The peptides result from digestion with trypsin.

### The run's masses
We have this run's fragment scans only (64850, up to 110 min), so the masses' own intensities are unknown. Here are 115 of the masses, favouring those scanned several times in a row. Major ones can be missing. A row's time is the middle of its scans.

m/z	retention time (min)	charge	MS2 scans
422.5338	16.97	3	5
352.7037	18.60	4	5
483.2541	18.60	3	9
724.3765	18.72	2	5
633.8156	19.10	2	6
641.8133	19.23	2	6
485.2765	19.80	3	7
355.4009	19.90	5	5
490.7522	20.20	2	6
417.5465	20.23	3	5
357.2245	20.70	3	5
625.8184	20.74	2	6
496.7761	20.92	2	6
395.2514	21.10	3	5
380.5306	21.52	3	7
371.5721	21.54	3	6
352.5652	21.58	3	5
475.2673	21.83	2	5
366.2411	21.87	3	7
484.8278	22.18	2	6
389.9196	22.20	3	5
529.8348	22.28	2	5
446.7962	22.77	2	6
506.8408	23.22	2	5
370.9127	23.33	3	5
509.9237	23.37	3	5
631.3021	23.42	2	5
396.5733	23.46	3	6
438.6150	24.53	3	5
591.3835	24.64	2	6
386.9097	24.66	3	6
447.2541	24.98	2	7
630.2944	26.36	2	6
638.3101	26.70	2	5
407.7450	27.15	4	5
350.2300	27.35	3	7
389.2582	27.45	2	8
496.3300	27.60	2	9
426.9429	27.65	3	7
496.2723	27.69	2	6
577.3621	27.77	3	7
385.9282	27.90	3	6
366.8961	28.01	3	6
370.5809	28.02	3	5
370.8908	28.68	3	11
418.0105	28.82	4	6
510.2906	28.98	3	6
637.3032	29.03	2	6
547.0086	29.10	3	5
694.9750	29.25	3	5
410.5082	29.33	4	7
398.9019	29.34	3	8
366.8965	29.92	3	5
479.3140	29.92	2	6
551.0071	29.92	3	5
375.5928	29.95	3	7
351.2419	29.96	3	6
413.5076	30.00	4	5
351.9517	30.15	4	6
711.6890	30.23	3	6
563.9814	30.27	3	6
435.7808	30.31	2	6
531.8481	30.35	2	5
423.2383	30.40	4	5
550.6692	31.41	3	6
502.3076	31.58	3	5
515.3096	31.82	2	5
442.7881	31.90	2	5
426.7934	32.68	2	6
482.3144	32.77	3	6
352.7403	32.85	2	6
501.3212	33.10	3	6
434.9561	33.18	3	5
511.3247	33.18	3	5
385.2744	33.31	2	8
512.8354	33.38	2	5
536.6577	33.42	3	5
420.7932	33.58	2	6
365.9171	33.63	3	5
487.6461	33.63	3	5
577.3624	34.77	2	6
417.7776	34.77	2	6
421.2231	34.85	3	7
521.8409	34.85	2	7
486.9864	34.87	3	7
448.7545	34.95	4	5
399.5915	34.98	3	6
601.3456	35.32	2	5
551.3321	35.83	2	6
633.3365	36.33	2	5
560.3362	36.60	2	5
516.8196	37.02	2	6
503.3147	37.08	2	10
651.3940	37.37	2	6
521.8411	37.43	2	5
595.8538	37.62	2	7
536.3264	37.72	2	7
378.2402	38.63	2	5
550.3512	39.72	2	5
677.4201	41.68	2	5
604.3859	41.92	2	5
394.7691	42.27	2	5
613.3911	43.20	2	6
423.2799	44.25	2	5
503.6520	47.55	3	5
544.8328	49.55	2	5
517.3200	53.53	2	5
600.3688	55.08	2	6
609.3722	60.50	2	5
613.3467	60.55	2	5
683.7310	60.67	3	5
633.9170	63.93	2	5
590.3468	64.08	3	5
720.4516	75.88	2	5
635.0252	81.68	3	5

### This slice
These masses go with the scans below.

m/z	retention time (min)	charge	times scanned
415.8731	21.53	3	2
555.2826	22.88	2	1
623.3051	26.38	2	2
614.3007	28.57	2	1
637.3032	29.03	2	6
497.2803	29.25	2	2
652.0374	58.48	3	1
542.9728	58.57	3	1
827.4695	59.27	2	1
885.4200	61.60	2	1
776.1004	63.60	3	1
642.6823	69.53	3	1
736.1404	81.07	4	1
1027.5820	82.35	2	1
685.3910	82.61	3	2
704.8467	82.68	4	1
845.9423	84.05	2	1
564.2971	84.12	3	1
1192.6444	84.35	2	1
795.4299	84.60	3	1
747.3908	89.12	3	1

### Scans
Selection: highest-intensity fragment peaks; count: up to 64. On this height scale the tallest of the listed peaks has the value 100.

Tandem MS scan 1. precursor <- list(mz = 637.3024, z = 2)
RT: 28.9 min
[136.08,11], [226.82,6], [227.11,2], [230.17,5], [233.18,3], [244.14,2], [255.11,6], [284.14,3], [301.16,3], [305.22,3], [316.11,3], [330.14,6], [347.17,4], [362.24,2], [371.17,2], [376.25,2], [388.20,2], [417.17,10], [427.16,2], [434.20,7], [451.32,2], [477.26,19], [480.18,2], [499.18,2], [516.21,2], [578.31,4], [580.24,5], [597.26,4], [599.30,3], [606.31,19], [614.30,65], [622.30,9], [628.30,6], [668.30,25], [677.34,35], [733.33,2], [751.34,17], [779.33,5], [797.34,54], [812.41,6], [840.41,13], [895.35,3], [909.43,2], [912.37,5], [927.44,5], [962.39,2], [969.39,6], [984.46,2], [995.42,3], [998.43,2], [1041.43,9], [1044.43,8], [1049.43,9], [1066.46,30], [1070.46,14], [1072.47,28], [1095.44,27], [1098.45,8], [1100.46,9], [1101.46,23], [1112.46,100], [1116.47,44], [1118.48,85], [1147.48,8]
Top hit: (+304.21)-GDEAYSGS(+27.99)R - 0.85
Interpreted peaks: 136.08 = immonium Y, 305.22 = whole tag, 316.11 = int DEA, 330.14 = y3-NH3, 347.17 = y3, 362.24 = b1, 417.17 = y4-NH3, 434.20 = y4, 477.26 = b2, 578.31 = a3, 580.24 = y5-NH3, 597.26 = y5, 606.31 = b3, 628.30 = precursor-H2O(2+), 668.30 = y6, 677.34 = b4, 779.33 = y7-H2O, 797.34 = y7, 812.41 = a5, 840.41 = b5, 895.35 = y8-NH3, 909.43 = b6-H2O, 912.37 = y8, 927.44 = b6, 984.46 = b7

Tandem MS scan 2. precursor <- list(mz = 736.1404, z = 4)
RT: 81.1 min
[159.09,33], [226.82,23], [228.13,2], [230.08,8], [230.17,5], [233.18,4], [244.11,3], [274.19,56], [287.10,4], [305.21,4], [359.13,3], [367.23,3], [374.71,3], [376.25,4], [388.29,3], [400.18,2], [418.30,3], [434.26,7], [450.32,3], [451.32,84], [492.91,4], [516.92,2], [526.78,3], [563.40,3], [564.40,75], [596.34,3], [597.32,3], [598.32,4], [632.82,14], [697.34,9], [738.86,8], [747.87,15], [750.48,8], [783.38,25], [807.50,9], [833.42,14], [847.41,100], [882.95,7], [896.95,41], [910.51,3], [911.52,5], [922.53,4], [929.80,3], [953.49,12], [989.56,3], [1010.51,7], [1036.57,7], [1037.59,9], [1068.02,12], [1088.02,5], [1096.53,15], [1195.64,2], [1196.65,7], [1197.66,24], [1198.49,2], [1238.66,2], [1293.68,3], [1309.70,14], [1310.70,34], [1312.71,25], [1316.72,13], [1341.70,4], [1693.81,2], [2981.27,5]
Top hit: (+304.21)-AGYWNRPDETAQVLNDGWLK(+304.21) - 0.99
Interpreted peaks: 159.09 = immonium W, 228.13 = int QV, 230.08 = int ND, 244.11 = int GW, 287.10 = int NDG, 305.21 = whole tag, 359.13 = int DGW, 367.23 = y3-NH3(2+), 376.25 = b1, 400.18 = int LNDG, 451.32 = y1, 526.78 = b6(2+), 564.40 = y2, 596.34 = b3, 632.82 = b8(2+), 697.34 = b9(2+), 738.86 = b10-H2O(2+), 747.87 = b10(2+), 750.48 = y3, 783.38 = b11(2+), 807.50 = y4, 847.41 = b12(2+), 896.95 = b13(2+), 922.53 = y5, 953.49 = b14(2+), 1010.51 = b15(2+), 1036.57 = y6, 1068.02 = b16(2+), 1088.02 = b17-NH3(2+), 1096.53 = b17(2+), 1693.81 = b12

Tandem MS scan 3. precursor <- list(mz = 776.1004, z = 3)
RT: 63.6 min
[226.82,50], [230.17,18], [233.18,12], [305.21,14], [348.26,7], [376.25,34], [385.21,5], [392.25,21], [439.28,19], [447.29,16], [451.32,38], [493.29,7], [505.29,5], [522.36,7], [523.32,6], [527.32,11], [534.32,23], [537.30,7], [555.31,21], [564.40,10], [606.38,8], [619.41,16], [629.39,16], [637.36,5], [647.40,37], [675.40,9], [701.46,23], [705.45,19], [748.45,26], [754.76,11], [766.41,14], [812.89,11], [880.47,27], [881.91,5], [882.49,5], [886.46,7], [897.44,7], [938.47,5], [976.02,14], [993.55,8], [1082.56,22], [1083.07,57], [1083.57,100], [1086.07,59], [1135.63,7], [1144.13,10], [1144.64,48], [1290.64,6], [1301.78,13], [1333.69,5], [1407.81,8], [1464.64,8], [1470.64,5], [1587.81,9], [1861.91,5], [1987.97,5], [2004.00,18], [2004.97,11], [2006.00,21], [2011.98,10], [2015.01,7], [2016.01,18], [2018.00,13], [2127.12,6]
Top hit: (+304.21)-AFNEMQPIVDRQAAK(+304.21) - 0.99
Interpreted peaks: 305.21 = whole tag, 348.26 = a1, 376.25 = b1, 439.28 = y5(2+), 451.32 = y1, 522.36 = y2, 523.32 = b2, 637.36 = b3, 766.41 = b4, 897.44 = b5, 976.02 = y14(2+), 1301.78 = y9

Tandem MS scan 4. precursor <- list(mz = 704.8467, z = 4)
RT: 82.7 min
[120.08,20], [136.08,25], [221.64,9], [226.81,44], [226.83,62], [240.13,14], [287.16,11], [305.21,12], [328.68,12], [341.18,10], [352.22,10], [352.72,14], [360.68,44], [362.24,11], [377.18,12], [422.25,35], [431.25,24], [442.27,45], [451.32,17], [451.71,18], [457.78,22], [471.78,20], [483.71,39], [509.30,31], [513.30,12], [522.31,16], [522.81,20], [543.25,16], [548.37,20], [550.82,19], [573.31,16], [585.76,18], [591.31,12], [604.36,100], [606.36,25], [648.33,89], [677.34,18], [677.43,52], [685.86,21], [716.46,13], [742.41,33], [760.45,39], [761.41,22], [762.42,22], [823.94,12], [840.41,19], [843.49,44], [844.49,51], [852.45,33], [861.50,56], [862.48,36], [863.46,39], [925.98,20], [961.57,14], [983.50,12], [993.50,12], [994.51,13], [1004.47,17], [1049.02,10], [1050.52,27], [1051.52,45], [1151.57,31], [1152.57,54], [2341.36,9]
Top hit: (+304.21)-HMM(+15.99)MDFGYLEETFEAGK(+304.21)R - 0.95
Interpreted peaks: 120.08 = immonium F, 136.08 = immonium Y, 221.64 = b1(2+), 287.16 = b2(2+), 305.21 = whole tag, 360.68 = b3(2+), 442.27 = b1, 483.71 = b5(2+), 573.31 = b2, 585.76 = b7(2+), 677.34 = y9-NH3(2+), 685.86 = y9(2+), 742.41 = y10(2+), 823.94 = y11(2+), 852.45 = y12(2+), 925.98 = y13(2+), 983.50 = y14(2+), 1049.02 = y15(2+)
Probable co-eluting peptide: (+304.21)-GLEVGTVTGMTLGTLSDR (3+), giving 377.18 = y3, 591.31 = y5, 604.36 = b3, 648.33 = y6, 760.45 = b5, 761.41 = y7, 861.50 = b6, 993.50 = y9, 1050.52 = y10, 1151.57 = y11

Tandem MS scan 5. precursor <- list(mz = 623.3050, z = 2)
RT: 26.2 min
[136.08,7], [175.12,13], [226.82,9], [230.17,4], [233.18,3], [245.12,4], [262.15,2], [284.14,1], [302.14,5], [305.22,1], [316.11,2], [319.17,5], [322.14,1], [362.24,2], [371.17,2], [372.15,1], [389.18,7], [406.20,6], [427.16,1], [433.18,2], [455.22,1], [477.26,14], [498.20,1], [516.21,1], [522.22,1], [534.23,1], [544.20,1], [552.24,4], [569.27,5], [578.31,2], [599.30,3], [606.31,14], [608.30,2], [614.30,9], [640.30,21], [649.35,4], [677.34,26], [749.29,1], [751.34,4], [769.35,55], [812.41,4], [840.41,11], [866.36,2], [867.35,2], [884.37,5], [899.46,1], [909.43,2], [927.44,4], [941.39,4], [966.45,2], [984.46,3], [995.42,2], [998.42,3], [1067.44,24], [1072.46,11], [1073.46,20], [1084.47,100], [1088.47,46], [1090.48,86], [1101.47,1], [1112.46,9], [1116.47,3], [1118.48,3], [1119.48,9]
Compared with scan 1, the neutral mass is about 27.99 Da lighter. The peaks in common include that scan's b1, b2, b3, b4, b5, b6 and b7. Shifted by that mass: scan 1's y3 to 319.17, y4 to 406.20, y5 to 569.27, y6 to 640.30, y7 to 769.35.
Top hit: (+304.21)-GDEAYSGSR - 0.99
Interpreted peaks: 136.08 = immonium Y, 175.12 = y1, 245.12 = y2-NH3, 262.15 = y2, 302.14 = y3-NH3, 305.22 = whole tag, 316.11 = int DEA, 319.17 = y3, 322.14 = int AYS, 362.24 = b1, 389.18 = y4-NH3, 406.20 = y4, 477.26 = b2, 552.24 = y5-NH3, 569.27 = y5, 578.31 = a3, 606.31 = b3, 614.30 = precursor-H2O(2+), 640.30 = y6, 649.35 = a4, 677.34 = b4, 751.34 = y7-H2O, 769.35 = y7, 812.41 = a5, 840.41 = b5, 866.36 = y8-H2O, 867.35 = y8-NH3, 884.37 = y8, 909.43 = b6-H2O, 927.44 = b6, 966.45 = b7-H2O, 984.46 = b7

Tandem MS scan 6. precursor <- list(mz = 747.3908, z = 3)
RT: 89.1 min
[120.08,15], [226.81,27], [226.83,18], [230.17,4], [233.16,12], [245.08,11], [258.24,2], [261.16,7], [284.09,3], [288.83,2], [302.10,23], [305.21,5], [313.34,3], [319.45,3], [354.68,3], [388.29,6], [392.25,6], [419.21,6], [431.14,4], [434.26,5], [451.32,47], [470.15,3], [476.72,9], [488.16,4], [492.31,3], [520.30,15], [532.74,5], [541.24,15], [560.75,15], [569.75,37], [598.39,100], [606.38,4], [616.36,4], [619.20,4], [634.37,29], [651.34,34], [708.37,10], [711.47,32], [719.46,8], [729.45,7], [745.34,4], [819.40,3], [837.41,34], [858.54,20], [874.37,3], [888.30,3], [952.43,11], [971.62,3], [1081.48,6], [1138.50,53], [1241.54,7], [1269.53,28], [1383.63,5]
Top hit: (+304.21)-SQMGEDEGMLFIFK(+304.21) - 0.99
Interpreted peaks: 120.08 = immonium F, 233.16 = int LF-CO, 245.08 = int ED, 261.16 = int LF, 284.09 = int GED-H2O, 302.10 = int GED, 305.21 = whole tag, 392.25 = b1, 431.14 = int GEDE, 451.32 = y1, 492.31 = a2, 520.30 = b2, 598.39 = y2, 651.34 = b3, 708.37 = b4, 711.47 = y3, 819.40 = b5-H2O, 837.41 = b5, 858.54 = y4, 952.43 = b6, 971.62 = y5, 1081.48 = b7, 1138.50 = b8, 1241.54 = a9, 1269.53 = b9

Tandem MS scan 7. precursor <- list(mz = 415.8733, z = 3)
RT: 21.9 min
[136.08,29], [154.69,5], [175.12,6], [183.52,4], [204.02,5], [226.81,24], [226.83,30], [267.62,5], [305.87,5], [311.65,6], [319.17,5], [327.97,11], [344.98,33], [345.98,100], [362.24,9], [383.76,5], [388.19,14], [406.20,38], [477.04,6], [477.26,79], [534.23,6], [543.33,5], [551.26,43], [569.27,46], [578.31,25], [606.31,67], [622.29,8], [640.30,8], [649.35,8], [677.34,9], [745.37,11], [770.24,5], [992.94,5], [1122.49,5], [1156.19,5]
Same neutral mass as scan 5, in a different charge state, but 4 min earlier. Shared peaks include scan 5's b2, b3, b4, y1, y3, y4, y5 and y6.
Top hit: (+304.21)-GDEAYSGSR - 0.99
Interpreted peaks: 136.08 = immonium Y, 175.12 = y1, 311.65 = y6-H2O(2+), 319.17 = y3, 362.24 = b1, 388.19 = y4-H2O, 406.20 = y4, 477.26 = b2, 551.26 = y5-H2O, 569.27 = y5, 578.31 = a3, 606.31 = b3, 622.29 = y6-H2O, 640.30 = y6, 649.35 = a4, 677.34 = b4

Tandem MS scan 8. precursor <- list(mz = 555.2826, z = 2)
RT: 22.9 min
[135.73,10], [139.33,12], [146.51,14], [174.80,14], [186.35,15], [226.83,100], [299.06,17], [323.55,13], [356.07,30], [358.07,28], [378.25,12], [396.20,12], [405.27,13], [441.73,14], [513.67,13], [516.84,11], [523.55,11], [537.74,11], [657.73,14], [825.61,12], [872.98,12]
Top hit: no confident match

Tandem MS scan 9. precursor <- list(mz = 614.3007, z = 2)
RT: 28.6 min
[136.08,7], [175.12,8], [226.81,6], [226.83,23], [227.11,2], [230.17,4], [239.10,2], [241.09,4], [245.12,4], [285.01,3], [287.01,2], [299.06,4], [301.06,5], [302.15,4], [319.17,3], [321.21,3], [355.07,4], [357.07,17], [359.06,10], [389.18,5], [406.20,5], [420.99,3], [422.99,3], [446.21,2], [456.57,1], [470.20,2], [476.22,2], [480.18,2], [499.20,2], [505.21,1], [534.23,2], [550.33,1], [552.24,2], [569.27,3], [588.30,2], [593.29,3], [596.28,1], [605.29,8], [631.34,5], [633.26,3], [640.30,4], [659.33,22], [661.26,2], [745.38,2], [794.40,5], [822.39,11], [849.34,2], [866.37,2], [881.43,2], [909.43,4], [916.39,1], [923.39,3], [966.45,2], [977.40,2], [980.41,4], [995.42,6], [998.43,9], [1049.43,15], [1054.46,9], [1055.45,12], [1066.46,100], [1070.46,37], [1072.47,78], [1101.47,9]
Compared with scan 5, the neutral mass is about 18.01 Da lighter. Recurring here: scan 5's y1, y3, y4, y5 and y6. Shifted by that mass: scan 5's b3 to 588.30, b4 to 659.33, b5 to 822.39, b6 to 909.43, b7 to 966.45.
Top hit: (+304.21)-GD(-18.01)EAYSGSR - 0.55; else (+304.21)-GDE(-18.01)AYSGSR - 0.35
Interpreted peaks under the best match: 136.08 = immonium Y, 175.12 = y1, 245.12 = y2-NH3, 302.15 = y3-NH3, 319.17 = y3, 389.18 = y4-NH3, 406.20 = y4, 552.24 = y5-NH3, 569.27 = y5, 588.30 = b3, 605.29 = precursor-H2O(2+), 631.34 = a4, 640.30 = y6, 659.33 = b4, 794.40 = a5, 822.39 = b5, 849.34 = y8-NH3, 866.37 = y8, 881.43 = a6, 909.43 = b6, 966.45 = b7

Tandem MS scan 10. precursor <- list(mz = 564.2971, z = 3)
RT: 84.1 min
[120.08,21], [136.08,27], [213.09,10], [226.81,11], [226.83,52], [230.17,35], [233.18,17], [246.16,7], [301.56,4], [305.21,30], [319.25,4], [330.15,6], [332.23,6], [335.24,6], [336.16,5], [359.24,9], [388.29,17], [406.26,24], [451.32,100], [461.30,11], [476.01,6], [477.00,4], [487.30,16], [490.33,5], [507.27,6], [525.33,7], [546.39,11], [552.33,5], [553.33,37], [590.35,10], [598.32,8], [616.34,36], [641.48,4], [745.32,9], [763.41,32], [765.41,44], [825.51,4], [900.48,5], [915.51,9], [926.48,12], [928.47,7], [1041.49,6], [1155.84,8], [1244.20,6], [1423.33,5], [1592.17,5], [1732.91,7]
Top hit: (+304.21)-TFPDYFEQLAR - 0.99
Interpreted peaks: 120.08 = immonium F, 136.08 = immonium Y, 213.09 = int PD, 246.16 = y2, 305.21 = whole tag, 359.24 = y3, 406.26 = b1, 487.30 = y4, 525.33 = a2, 553.33 = b2, 598.32 = y5-H2O, 616.34 = y5, 763.41 = y6, 765.41 = b4, 900.48 = a5, 926.48 = y7, 928.47 = b5, 1041.49 = y8

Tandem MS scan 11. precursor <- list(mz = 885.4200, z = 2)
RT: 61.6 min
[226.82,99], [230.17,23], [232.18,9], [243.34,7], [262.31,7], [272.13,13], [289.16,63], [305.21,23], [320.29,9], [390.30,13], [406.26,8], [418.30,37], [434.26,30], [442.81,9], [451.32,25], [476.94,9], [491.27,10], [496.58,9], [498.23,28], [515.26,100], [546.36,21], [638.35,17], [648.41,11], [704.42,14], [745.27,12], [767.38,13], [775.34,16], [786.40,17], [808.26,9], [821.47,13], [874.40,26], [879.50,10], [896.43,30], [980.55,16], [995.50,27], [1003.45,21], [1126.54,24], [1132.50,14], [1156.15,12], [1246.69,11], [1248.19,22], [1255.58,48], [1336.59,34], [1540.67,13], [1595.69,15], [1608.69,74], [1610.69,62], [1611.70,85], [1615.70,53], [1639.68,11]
Top hit: (+304.21)-EGFEEVMEPENR - 0.99
Interpreted peaks: 272.13 = y2-NH3, 289.16 = y2, 305.21 = whole tag, 406.26 = a1, 434.26 = b1, 491.27 = b2, 498.23 = y4-NH3, 515.26 = y4, 638.35 = b3, 767.38 = b4, 775.34 = y6, 874.40 = y7, 896.43 = b5, 995.50 = b6, 1003.45 = y8, 1126.54 = b7, 1132.50 = y9, 1255.58 = b8, 1336.59 = y11

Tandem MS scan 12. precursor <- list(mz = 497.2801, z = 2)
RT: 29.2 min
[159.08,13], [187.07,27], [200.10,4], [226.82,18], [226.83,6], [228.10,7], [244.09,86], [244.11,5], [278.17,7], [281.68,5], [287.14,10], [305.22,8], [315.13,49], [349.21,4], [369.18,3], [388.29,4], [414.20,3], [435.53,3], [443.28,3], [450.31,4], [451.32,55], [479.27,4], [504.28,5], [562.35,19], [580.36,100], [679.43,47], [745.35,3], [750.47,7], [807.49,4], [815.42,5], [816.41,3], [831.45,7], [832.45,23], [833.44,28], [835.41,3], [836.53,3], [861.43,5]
Top hit: DAGAVEK(+304.21) - 0.98
Interpreted peaks: 159.08 = a2, 187.07 = b2, 200.10 = int AGA, 244.09 = b3, 287.14 = a4, 305.22 = whole tag, 315.13 = b4, 414.20 = b5, 451.32 = y1, 562.35 = y2-H2O, 580.36 = y2, 679.43 = y3, 750.47 = y4, 807.49 = y5

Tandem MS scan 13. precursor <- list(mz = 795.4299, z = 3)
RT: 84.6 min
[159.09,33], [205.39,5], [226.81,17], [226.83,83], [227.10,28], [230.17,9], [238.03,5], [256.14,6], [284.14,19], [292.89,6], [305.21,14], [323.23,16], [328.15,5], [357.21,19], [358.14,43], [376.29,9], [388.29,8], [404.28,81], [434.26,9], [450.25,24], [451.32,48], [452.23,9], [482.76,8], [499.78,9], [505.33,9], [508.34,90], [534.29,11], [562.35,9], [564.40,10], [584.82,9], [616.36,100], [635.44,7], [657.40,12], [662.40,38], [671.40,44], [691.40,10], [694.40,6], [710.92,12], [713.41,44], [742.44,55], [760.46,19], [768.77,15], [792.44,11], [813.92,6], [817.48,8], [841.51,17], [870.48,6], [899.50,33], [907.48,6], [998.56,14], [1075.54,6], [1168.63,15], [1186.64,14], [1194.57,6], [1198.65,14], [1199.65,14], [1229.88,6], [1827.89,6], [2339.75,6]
Top hit: (+304.21)-VPDPWVSTPEMVAYGK(+304.21) - 0.99
Interpreted peaks: 159.09 = immonium W, 227.10 = int PE, 256.14 = int PW-CO, 284.14 = int PW, 305.21 = whole tag, 358.14 = int PEM, 376.29 = a1, 404.28 = b1, 451.32 = y1, 508.34 = y2, 616.36 = b3, 671.40 = y3, 713.41 = b4, 742.44 = y4, 841.51 = y5, 899.50 = b5, 998.56 = b6, 1168.63 = b8-H2O, 1186.64 = b8, 1198.65 = y8, 1199.65 = y8 iso1

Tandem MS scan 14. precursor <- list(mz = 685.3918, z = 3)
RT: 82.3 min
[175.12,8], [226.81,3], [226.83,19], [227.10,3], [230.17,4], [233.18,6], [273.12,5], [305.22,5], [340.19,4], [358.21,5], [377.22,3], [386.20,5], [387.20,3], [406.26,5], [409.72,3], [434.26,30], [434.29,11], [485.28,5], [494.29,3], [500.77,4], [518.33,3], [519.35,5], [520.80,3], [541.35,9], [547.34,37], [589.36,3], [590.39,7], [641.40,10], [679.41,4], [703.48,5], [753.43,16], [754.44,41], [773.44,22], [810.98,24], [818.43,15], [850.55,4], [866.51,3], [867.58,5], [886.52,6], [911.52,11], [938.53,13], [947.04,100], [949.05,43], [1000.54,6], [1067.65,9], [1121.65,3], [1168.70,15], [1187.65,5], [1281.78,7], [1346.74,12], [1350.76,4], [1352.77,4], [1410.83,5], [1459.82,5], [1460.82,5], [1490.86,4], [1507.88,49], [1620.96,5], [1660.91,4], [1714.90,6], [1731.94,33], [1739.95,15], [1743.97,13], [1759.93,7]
Top hit: (+304.21)-VNAGGDLSVALPDGLVPR - 0.90
Interpreted peaks: 175.12 = y1, 305.22 = whole tag, 377.22 = y7(2+), 518.33 = b2, 541.35 = y5, 589.36 = b3, 753.43 = y7, 818.43 = b6, 866.51 = y8, 1000.54 = b8-H2O
Probable co-eluting peptide: (+304.21)-ELPELTAEFIK(+304.21)R (3+), giving 547.34 = b2, 773.44 = b4, 886.52 = b5, 1067.65 = y6, 1168.70 = y7, 1187.65 = b8, 1281.78 = y8, 1410.83 = y9, 1507.88 = y10, 1620.96 = y11

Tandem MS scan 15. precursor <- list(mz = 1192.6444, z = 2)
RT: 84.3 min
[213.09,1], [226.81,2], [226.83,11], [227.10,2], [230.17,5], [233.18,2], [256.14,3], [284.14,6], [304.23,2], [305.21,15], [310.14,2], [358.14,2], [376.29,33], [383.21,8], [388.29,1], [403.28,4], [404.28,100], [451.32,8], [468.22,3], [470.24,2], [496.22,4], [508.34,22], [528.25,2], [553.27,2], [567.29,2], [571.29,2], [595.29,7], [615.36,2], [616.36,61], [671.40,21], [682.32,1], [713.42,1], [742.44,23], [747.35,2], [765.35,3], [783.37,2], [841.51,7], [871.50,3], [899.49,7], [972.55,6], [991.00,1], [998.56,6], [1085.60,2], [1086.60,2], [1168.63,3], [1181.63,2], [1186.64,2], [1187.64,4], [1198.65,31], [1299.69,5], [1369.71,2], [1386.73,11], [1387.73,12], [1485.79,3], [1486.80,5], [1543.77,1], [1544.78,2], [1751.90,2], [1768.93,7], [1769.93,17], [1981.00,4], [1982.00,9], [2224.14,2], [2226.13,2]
The same neutral mass as scan 13, at another charge and at about the same time. Recurring here: that scan's b6, b8, y1, y2, y3, y4, y5 and y8.
Top hit: (+304.21)-VPDPWVSTPEMVAYGK(+304.21) - 0.99
Interpreted peaks: 213.09 = int PD, 227.10 = int PE, 256.14 = int PW-CO, 284.14 = int PW, 305.21 = whole tag, 310.14 = int PDP, 358.14 = int PEM, 376.29 = a1, 383.21 = int PWV, 404.28 = b1, 451.32 = y1, 470.24 = int PWVS, 496.22 = int PDPW, 508.34 = y2, 528.25 = int PEMVA, 571.29 = int PWVST, 595.29 = int PDPWV, 616.36 = b3, 671.40 = y3, 682.32 = int PDPWVS, 713.42 = b4, 742.44 = y4, 841.51 = y5, 871.50 = a5, 899.49 = b5, 972.55 = y6, 991.00 = y15(2+), 998.56 = b6, 1085.60 = b7, 1086.60 = b7 iso1, 1168.63 = b8-H2O, 1186.64 = b8, 1198.65 = y8, 1299.69 = y9, 1369.71 = y10-NH3, 1386.73 = y10, 1387.73 = y10 iso1, 1485.79 = y11, 1486.80 = y11 iso1, 1543.77 = b11, 1751.90 = y13-NH3, 1768.93 = y13, 1981.00 = y15, 1982.00 = y15 iso1

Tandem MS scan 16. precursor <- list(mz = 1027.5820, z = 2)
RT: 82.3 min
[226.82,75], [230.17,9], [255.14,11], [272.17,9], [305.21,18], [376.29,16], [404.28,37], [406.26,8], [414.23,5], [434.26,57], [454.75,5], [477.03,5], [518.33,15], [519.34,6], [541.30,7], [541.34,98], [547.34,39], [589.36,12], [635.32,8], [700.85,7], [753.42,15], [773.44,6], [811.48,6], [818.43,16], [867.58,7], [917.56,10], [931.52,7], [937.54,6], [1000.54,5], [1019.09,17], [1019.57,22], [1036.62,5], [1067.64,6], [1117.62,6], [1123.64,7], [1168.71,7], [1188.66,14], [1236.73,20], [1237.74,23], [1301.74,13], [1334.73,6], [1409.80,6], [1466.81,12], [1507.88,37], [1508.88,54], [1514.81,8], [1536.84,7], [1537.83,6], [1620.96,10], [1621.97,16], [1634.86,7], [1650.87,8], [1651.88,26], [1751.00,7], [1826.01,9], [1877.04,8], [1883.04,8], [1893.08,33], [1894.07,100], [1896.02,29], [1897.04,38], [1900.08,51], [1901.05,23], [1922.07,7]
Same neutral mass as scan 14, in a different charge state and at about the same time. Recurring here: scan 14's b2, b3, b6, y5 and y7.
Top hit: (+304.21)-VNAGGDLSVALPDGLVPR - 0.99
Interpreted peaks: 255.14 = y2-NH3, 272.17 = y2, 305.21 = whole tag, 376.29 = a1, 404.28 = b1, 518.33 = b2, 541.34 = y5, 589.36 = b3, 753.42 = y7, 818.43 = b6, 931.52 = b7, 937.54 = y9, 1000.54 = b8-H2O, 1019.57 = y10-NH3, 1036.62 = y10, 1117.62 = b9, 1123.64 = y11, 1188.66 = b10, 1236.73 = y12, 1237.74 = y12 iso1, 1301.74 = b11, 1334.73 = y13-NH3, 1536.84 = y16, 1650.87 = y17

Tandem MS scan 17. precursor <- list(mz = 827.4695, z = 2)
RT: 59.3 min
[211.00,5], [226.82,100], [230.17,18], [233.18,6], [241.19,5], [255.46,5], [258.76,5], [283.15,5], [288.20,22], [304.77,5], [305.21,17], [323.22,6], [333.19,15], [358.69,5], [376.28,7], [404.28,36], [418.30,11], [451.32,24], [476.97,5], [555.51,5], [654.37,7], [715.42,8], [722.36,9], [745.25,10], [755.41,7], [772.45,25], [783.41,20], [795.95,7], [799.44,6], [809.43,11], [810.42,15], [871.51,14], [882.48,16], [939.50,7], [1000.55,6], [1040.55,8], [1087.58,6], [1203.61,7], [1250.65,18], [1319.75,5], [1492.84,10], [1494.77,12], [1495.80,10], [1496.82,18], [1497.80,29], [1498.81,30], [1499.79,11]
Top hit: (+304.21)-VYSEVGTYK(+304.21) - 0.99
Interpreted peaks: 305.21 = whole tag, 376.28 = a1, 404.28 = b1, 451.32 = y1, 654.37 = b3, 715.42 = y3, 755.41 = y4-NH3, 772.45 = y4, 783.41 = b4, 871.51 = y5, 882.48 = b5, 939.50 = b6, 1000.55 = y6, 1040.55 = b7, 1087.58 = y7, 1203.61 = b8, 1250.65 = y8

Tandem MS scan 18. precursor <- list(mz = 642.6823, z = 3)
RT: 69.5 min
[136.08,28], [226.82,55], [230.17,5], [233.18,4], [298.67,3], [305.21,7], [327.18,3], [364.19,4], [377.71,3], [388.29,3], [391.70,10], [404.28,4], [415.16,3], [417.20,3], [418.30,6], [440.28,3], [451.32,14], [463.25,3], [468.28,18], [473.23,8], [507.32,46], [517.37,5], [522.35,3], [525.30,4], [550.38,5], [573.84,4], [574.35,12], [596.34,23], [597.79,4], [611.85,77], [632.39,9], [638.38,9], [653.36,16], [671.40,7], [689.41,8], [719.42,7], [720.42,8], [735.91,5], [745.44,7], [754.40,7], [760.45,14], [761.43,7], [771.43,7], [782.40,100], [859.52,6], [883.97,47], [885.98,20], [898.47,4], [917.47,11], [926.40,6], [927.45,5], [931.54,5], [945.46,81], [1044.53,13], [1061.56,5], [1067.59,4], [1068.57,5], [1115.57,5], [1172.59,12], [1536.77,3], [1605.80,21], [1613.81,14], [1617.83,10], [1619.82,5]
Top hit: (+304.21)-GYAGTLASGRVEVGQ(+0.98)R - 0.30
Interpreted peaks: 136.08 = immonium Y, 305.21 = whole tag, 525.30 = b2, 596.34 = b3, 653.36 = b4, 754.40 = b5

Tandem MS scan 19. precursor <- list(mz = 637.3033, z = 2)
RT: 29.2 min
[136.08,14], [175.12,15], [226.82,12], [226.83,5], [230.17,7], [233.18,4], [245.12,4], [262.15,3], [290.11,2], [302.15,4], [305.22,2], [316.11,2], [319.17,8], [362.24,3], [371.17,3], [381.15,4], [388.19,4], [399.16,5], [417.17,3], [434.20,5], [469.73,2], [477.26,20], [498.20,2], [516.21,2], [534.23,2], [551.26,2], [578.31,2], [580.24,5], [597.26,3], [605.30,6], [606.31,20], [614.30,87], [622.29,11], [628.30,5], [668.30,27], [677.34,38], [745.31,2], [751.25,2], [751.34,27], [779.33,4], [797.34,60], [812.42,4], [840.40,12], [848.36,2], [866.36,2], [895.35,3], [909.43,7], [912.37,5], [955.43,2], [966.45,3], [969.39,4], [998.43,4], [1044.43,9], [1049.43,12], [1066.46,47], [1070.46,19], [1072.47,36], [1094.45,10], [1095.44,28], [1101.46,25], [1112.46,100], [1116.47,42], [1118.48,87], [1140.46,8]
The same precursor as scan 1 and at about the same time. A modification may sit on another residue here, which would move the fragments between the two sites. Recurring here: that scan's b3, b4, b5, y4, y5, y6, y7 and y8.
Top hit: (+304.21)-GDEAYS(+27.99)GSR - 0.90
Interpreted peaks: 136.08 = immonium Y, 175.12 = y1, 245.12 = y2-NH3, 262.15 = y2, 302.15 = y3-NH3, 305.22 = whole tag, 316.11 = int DEA, 319.17 = y3, 362.24 = b1, 417.17 = y4-NH3, 434.20 = y4, 477.26 = b2, 578.31 = a3, 580.24 = y5-NH3, 597.26 = y5, 606.31 = b3, 628.30 = precursor-H2O(2+), 668.30 = y6, 677.34 = b4, 779.33 = y7-H2O, 797.34 = y7, 812.42 = a5, 840.40 = b5, 895.35 = y8-NH3, 912.37 = y8, 955.43 = b6

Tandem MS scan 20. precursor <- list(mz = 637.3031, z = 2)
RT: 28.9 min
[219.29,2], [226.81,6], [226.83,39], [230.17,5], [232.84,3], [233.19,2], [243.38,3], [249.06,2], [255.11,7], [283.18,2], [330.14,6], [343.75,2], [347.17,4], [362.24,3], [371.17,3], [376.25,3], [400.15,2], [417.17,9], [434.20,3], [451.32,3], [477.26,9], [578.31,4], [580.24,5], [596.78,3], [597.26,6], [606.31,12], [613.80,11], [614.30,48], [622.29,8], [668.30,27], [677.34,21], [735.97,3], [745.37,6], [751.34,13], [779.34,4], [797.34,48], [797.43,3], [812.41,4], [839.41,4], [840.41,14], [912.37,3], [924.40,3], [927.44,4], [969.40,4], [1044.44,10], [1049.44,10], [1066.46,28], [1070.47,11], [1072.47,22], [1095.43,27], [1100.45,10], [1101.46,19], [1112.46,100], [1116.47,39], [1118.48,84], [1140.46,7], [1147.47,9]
Same precursor as scan 19 and at about the same time. A modification may sit on another residue here, which would move the fragments between the two sites. Recurring here: that scan's b3, b4, b5, y4, y5, y6, y7 and y8.
Top hit: (+304.21)-GDEAYSGS(+27.99)R - 0.85
Interpreted peaks: 330.14 = y3-NH3, 347.17 = y3, 362.24 = b1, 417.17 = y4-NH3, 434.20 = y4, 477.26 = b2, 578.31 = a3, 580.24 = y5-NH3, 597.26 = y5, 606.31 = b3, 668.30 = y6, 677.34 = b4, 779.34 = y7-H2O, 797.34 = y7, 812.41 = a5, 840.41 = b5, 912.37 = y8, 927.44 = b6

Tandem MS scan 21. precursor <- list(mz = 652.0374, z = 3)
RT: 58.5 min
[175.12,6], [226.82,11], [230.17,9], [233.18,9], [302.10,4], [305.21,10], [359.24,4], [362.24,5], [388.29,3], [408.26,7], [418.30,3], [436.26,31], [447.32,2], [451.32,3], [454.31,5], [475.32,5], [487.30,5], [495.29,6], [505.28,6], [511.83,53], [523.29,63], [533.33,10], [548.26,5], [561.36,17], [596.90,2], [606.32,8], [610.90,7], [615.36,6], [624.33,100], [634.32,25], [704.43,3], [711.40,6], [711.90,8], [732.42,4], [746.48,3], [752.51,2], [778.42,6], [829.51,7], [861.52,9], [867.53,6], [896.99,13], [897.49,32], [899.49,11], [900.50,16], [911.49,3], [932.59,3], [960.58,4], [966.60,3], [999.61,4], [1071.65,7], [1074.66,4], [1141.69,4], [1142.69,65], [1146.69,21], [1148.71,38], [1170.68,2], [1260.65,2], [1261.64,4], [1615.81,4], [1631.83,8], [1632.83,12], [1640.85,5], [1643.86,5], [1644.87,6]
Top hit: (+304.21)-LDAQLK(+304.21)EQMNR - 0.90
Interpreted peaks: 175.12 = y1, 305.21 = whole tag, 418.30 = b1, 533.33 = b2, 548.26 = y4, 704.43 = a4, 711.40 = y9(2+), 711.90 = y9(2+) iso1, 732.42 = b4

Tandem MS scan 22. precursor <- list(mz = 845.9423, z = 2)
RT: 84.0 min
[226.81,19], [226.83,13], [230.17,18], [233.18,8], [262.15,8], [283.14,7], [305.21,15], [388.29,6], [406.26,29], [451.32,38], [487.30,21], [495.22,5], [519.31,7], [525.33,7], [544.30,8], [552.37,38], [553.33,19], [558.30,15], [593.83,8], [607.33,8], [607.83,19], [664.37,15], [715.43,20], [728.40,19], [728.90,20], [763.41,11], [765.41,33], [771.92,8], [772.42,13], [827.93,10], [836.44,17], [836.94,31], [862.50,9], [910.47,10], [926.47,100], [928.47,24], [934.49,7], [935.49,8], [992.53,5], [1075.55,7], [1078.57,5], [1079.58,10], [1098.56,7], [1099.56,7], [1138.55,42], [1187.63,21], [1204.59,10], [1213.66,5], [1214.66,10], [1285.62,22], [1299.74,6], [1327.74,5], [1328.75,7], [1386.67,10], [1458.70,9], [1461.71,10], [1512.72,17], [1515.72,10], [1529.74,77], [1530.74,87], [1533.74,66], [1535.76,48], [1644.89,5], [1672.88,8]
The same neutral mass as scan 10, in a different charge state and at about the same time. The peaks in common include scan 10's b1, b2, b4, b5, y4, y6 and y7.
Top hit: (+304.21)-TFPDYFEQLAR - 0.99
Interpreted peaks: 305.21 = whole tag, 406.26 = b1, 487.30 = y4, 525.33 = a2, 553.33 = b2, 763.41 = y6, 765.41 = b4, 836.94 = precursor-H2O(2+), 926.47 = y7, 928.47 = b5, 1075.55 = b6, 1138.55 = y9, 1204.59 = b7, 1285.62 = y10
Probable co-eluting peptide: (+304.21)-VDREFYVLQSEFYTK(+304.21) (3+), giving 451.32 = y1, 519.31 = b2, 552.37 = y2, 715.43 = y3, 862.50 = y4, 1078.57 = y6, 1213.66 = b7

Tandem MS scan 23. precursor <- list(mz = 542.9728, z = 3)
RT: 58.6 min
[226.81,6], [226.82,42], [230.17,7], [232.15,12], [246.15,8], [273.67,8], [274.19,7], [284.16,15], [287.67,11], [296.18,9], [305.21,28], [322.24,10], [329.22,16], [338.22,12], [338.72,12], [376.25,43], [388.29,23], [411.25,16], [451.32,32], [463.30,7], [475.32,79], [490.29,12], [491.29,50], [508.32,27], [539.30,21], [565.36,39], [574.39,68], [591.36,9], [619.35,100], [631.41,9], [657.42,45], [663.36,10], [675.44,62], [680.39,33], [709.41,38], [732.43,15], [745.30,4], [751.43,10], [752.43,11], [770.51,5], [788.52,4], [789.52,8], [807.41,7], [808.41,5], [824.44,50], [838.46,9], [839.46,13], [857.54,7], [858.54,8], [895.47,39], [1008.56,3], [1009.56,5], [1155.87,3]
Top hit: (+304.21)-WQLSGGNEK(+304.21) - 0.45
Interpreted peaks: 305.21 = whole tag, 451.32 = y1, 463.30 = a1, 491.29 = b1, 591.36 = a2, 619.35 = b2, 732.43 = b3, 751.43 = y4, 895.47 = y6, 1008.56 = y7
Probable co-eluting peptide: (+304.21)-AVVTLSADNK(+304.21) (3+), giving 475.32 = b2, 565.36 = y2, 574.39 = b3, 675.44 = b4, 680.39 = y3, 788.52 = b5, 838.46 = y5

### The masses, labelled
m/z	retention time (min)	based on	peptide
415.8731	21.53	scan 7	(+304.21)-GDEAYSGSR
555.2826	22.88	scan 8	unknown
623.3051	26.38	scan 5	(+304.21)-GDEAYSGSR
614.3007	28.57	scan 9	(+304.21)-GD(-18.01)EAYSGSR (site uncertain)
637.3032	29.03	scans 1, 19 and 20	(+304.21)-GDEAYS(+27.99)GSR
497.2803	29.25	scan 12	DAGAVEK(+304.21)
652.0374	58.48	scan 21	(+304.21)-LDAQLK(+304.21)EQMNR
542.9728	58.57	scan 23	(+304.21)-WQLSGGNEK(+304.21) (only a guess)
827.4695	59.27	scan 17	(+304.21)-VYSEVGTYK(+304.21)
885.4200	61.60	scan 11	(+304.21)-EGFEEVMEPENR
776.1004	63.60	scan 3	(+304.21)-AFNEMQPIVDRQAAK(+304.21)
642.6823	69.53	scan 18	(+304.21)-GYAGTLASGRVEVGQ(+0.98)R (only a guess)
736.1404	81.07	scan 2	(+304.21)-AGYWNRPDETAQVLNDGWLK(+304.21)
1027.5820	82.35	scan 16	(+304.21)-VNAGGDLSVALPDGLVPR
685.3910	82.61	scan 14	(+304.21)-VNAGGDLSVALPDGLVPR
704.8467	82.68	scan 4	(+304.21)-HMM(+15.99)MDFGYLEETFEAGK(+304.21)R
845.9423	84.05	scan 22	(+304.21)-TFPDYFEQLAR
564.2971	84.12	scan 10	(+304.21)-TFPDYFEQLAR
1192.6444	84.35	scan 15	(+304.21)-VPDPWVSTPEMVAYGK(+304.21)
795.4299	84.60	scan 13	(+304.21)-VPDPWVSTPEMVAYGK(+304.21)
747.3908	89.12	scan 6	(+304.21)-SQMGEDEGMLFIFK(+304.21)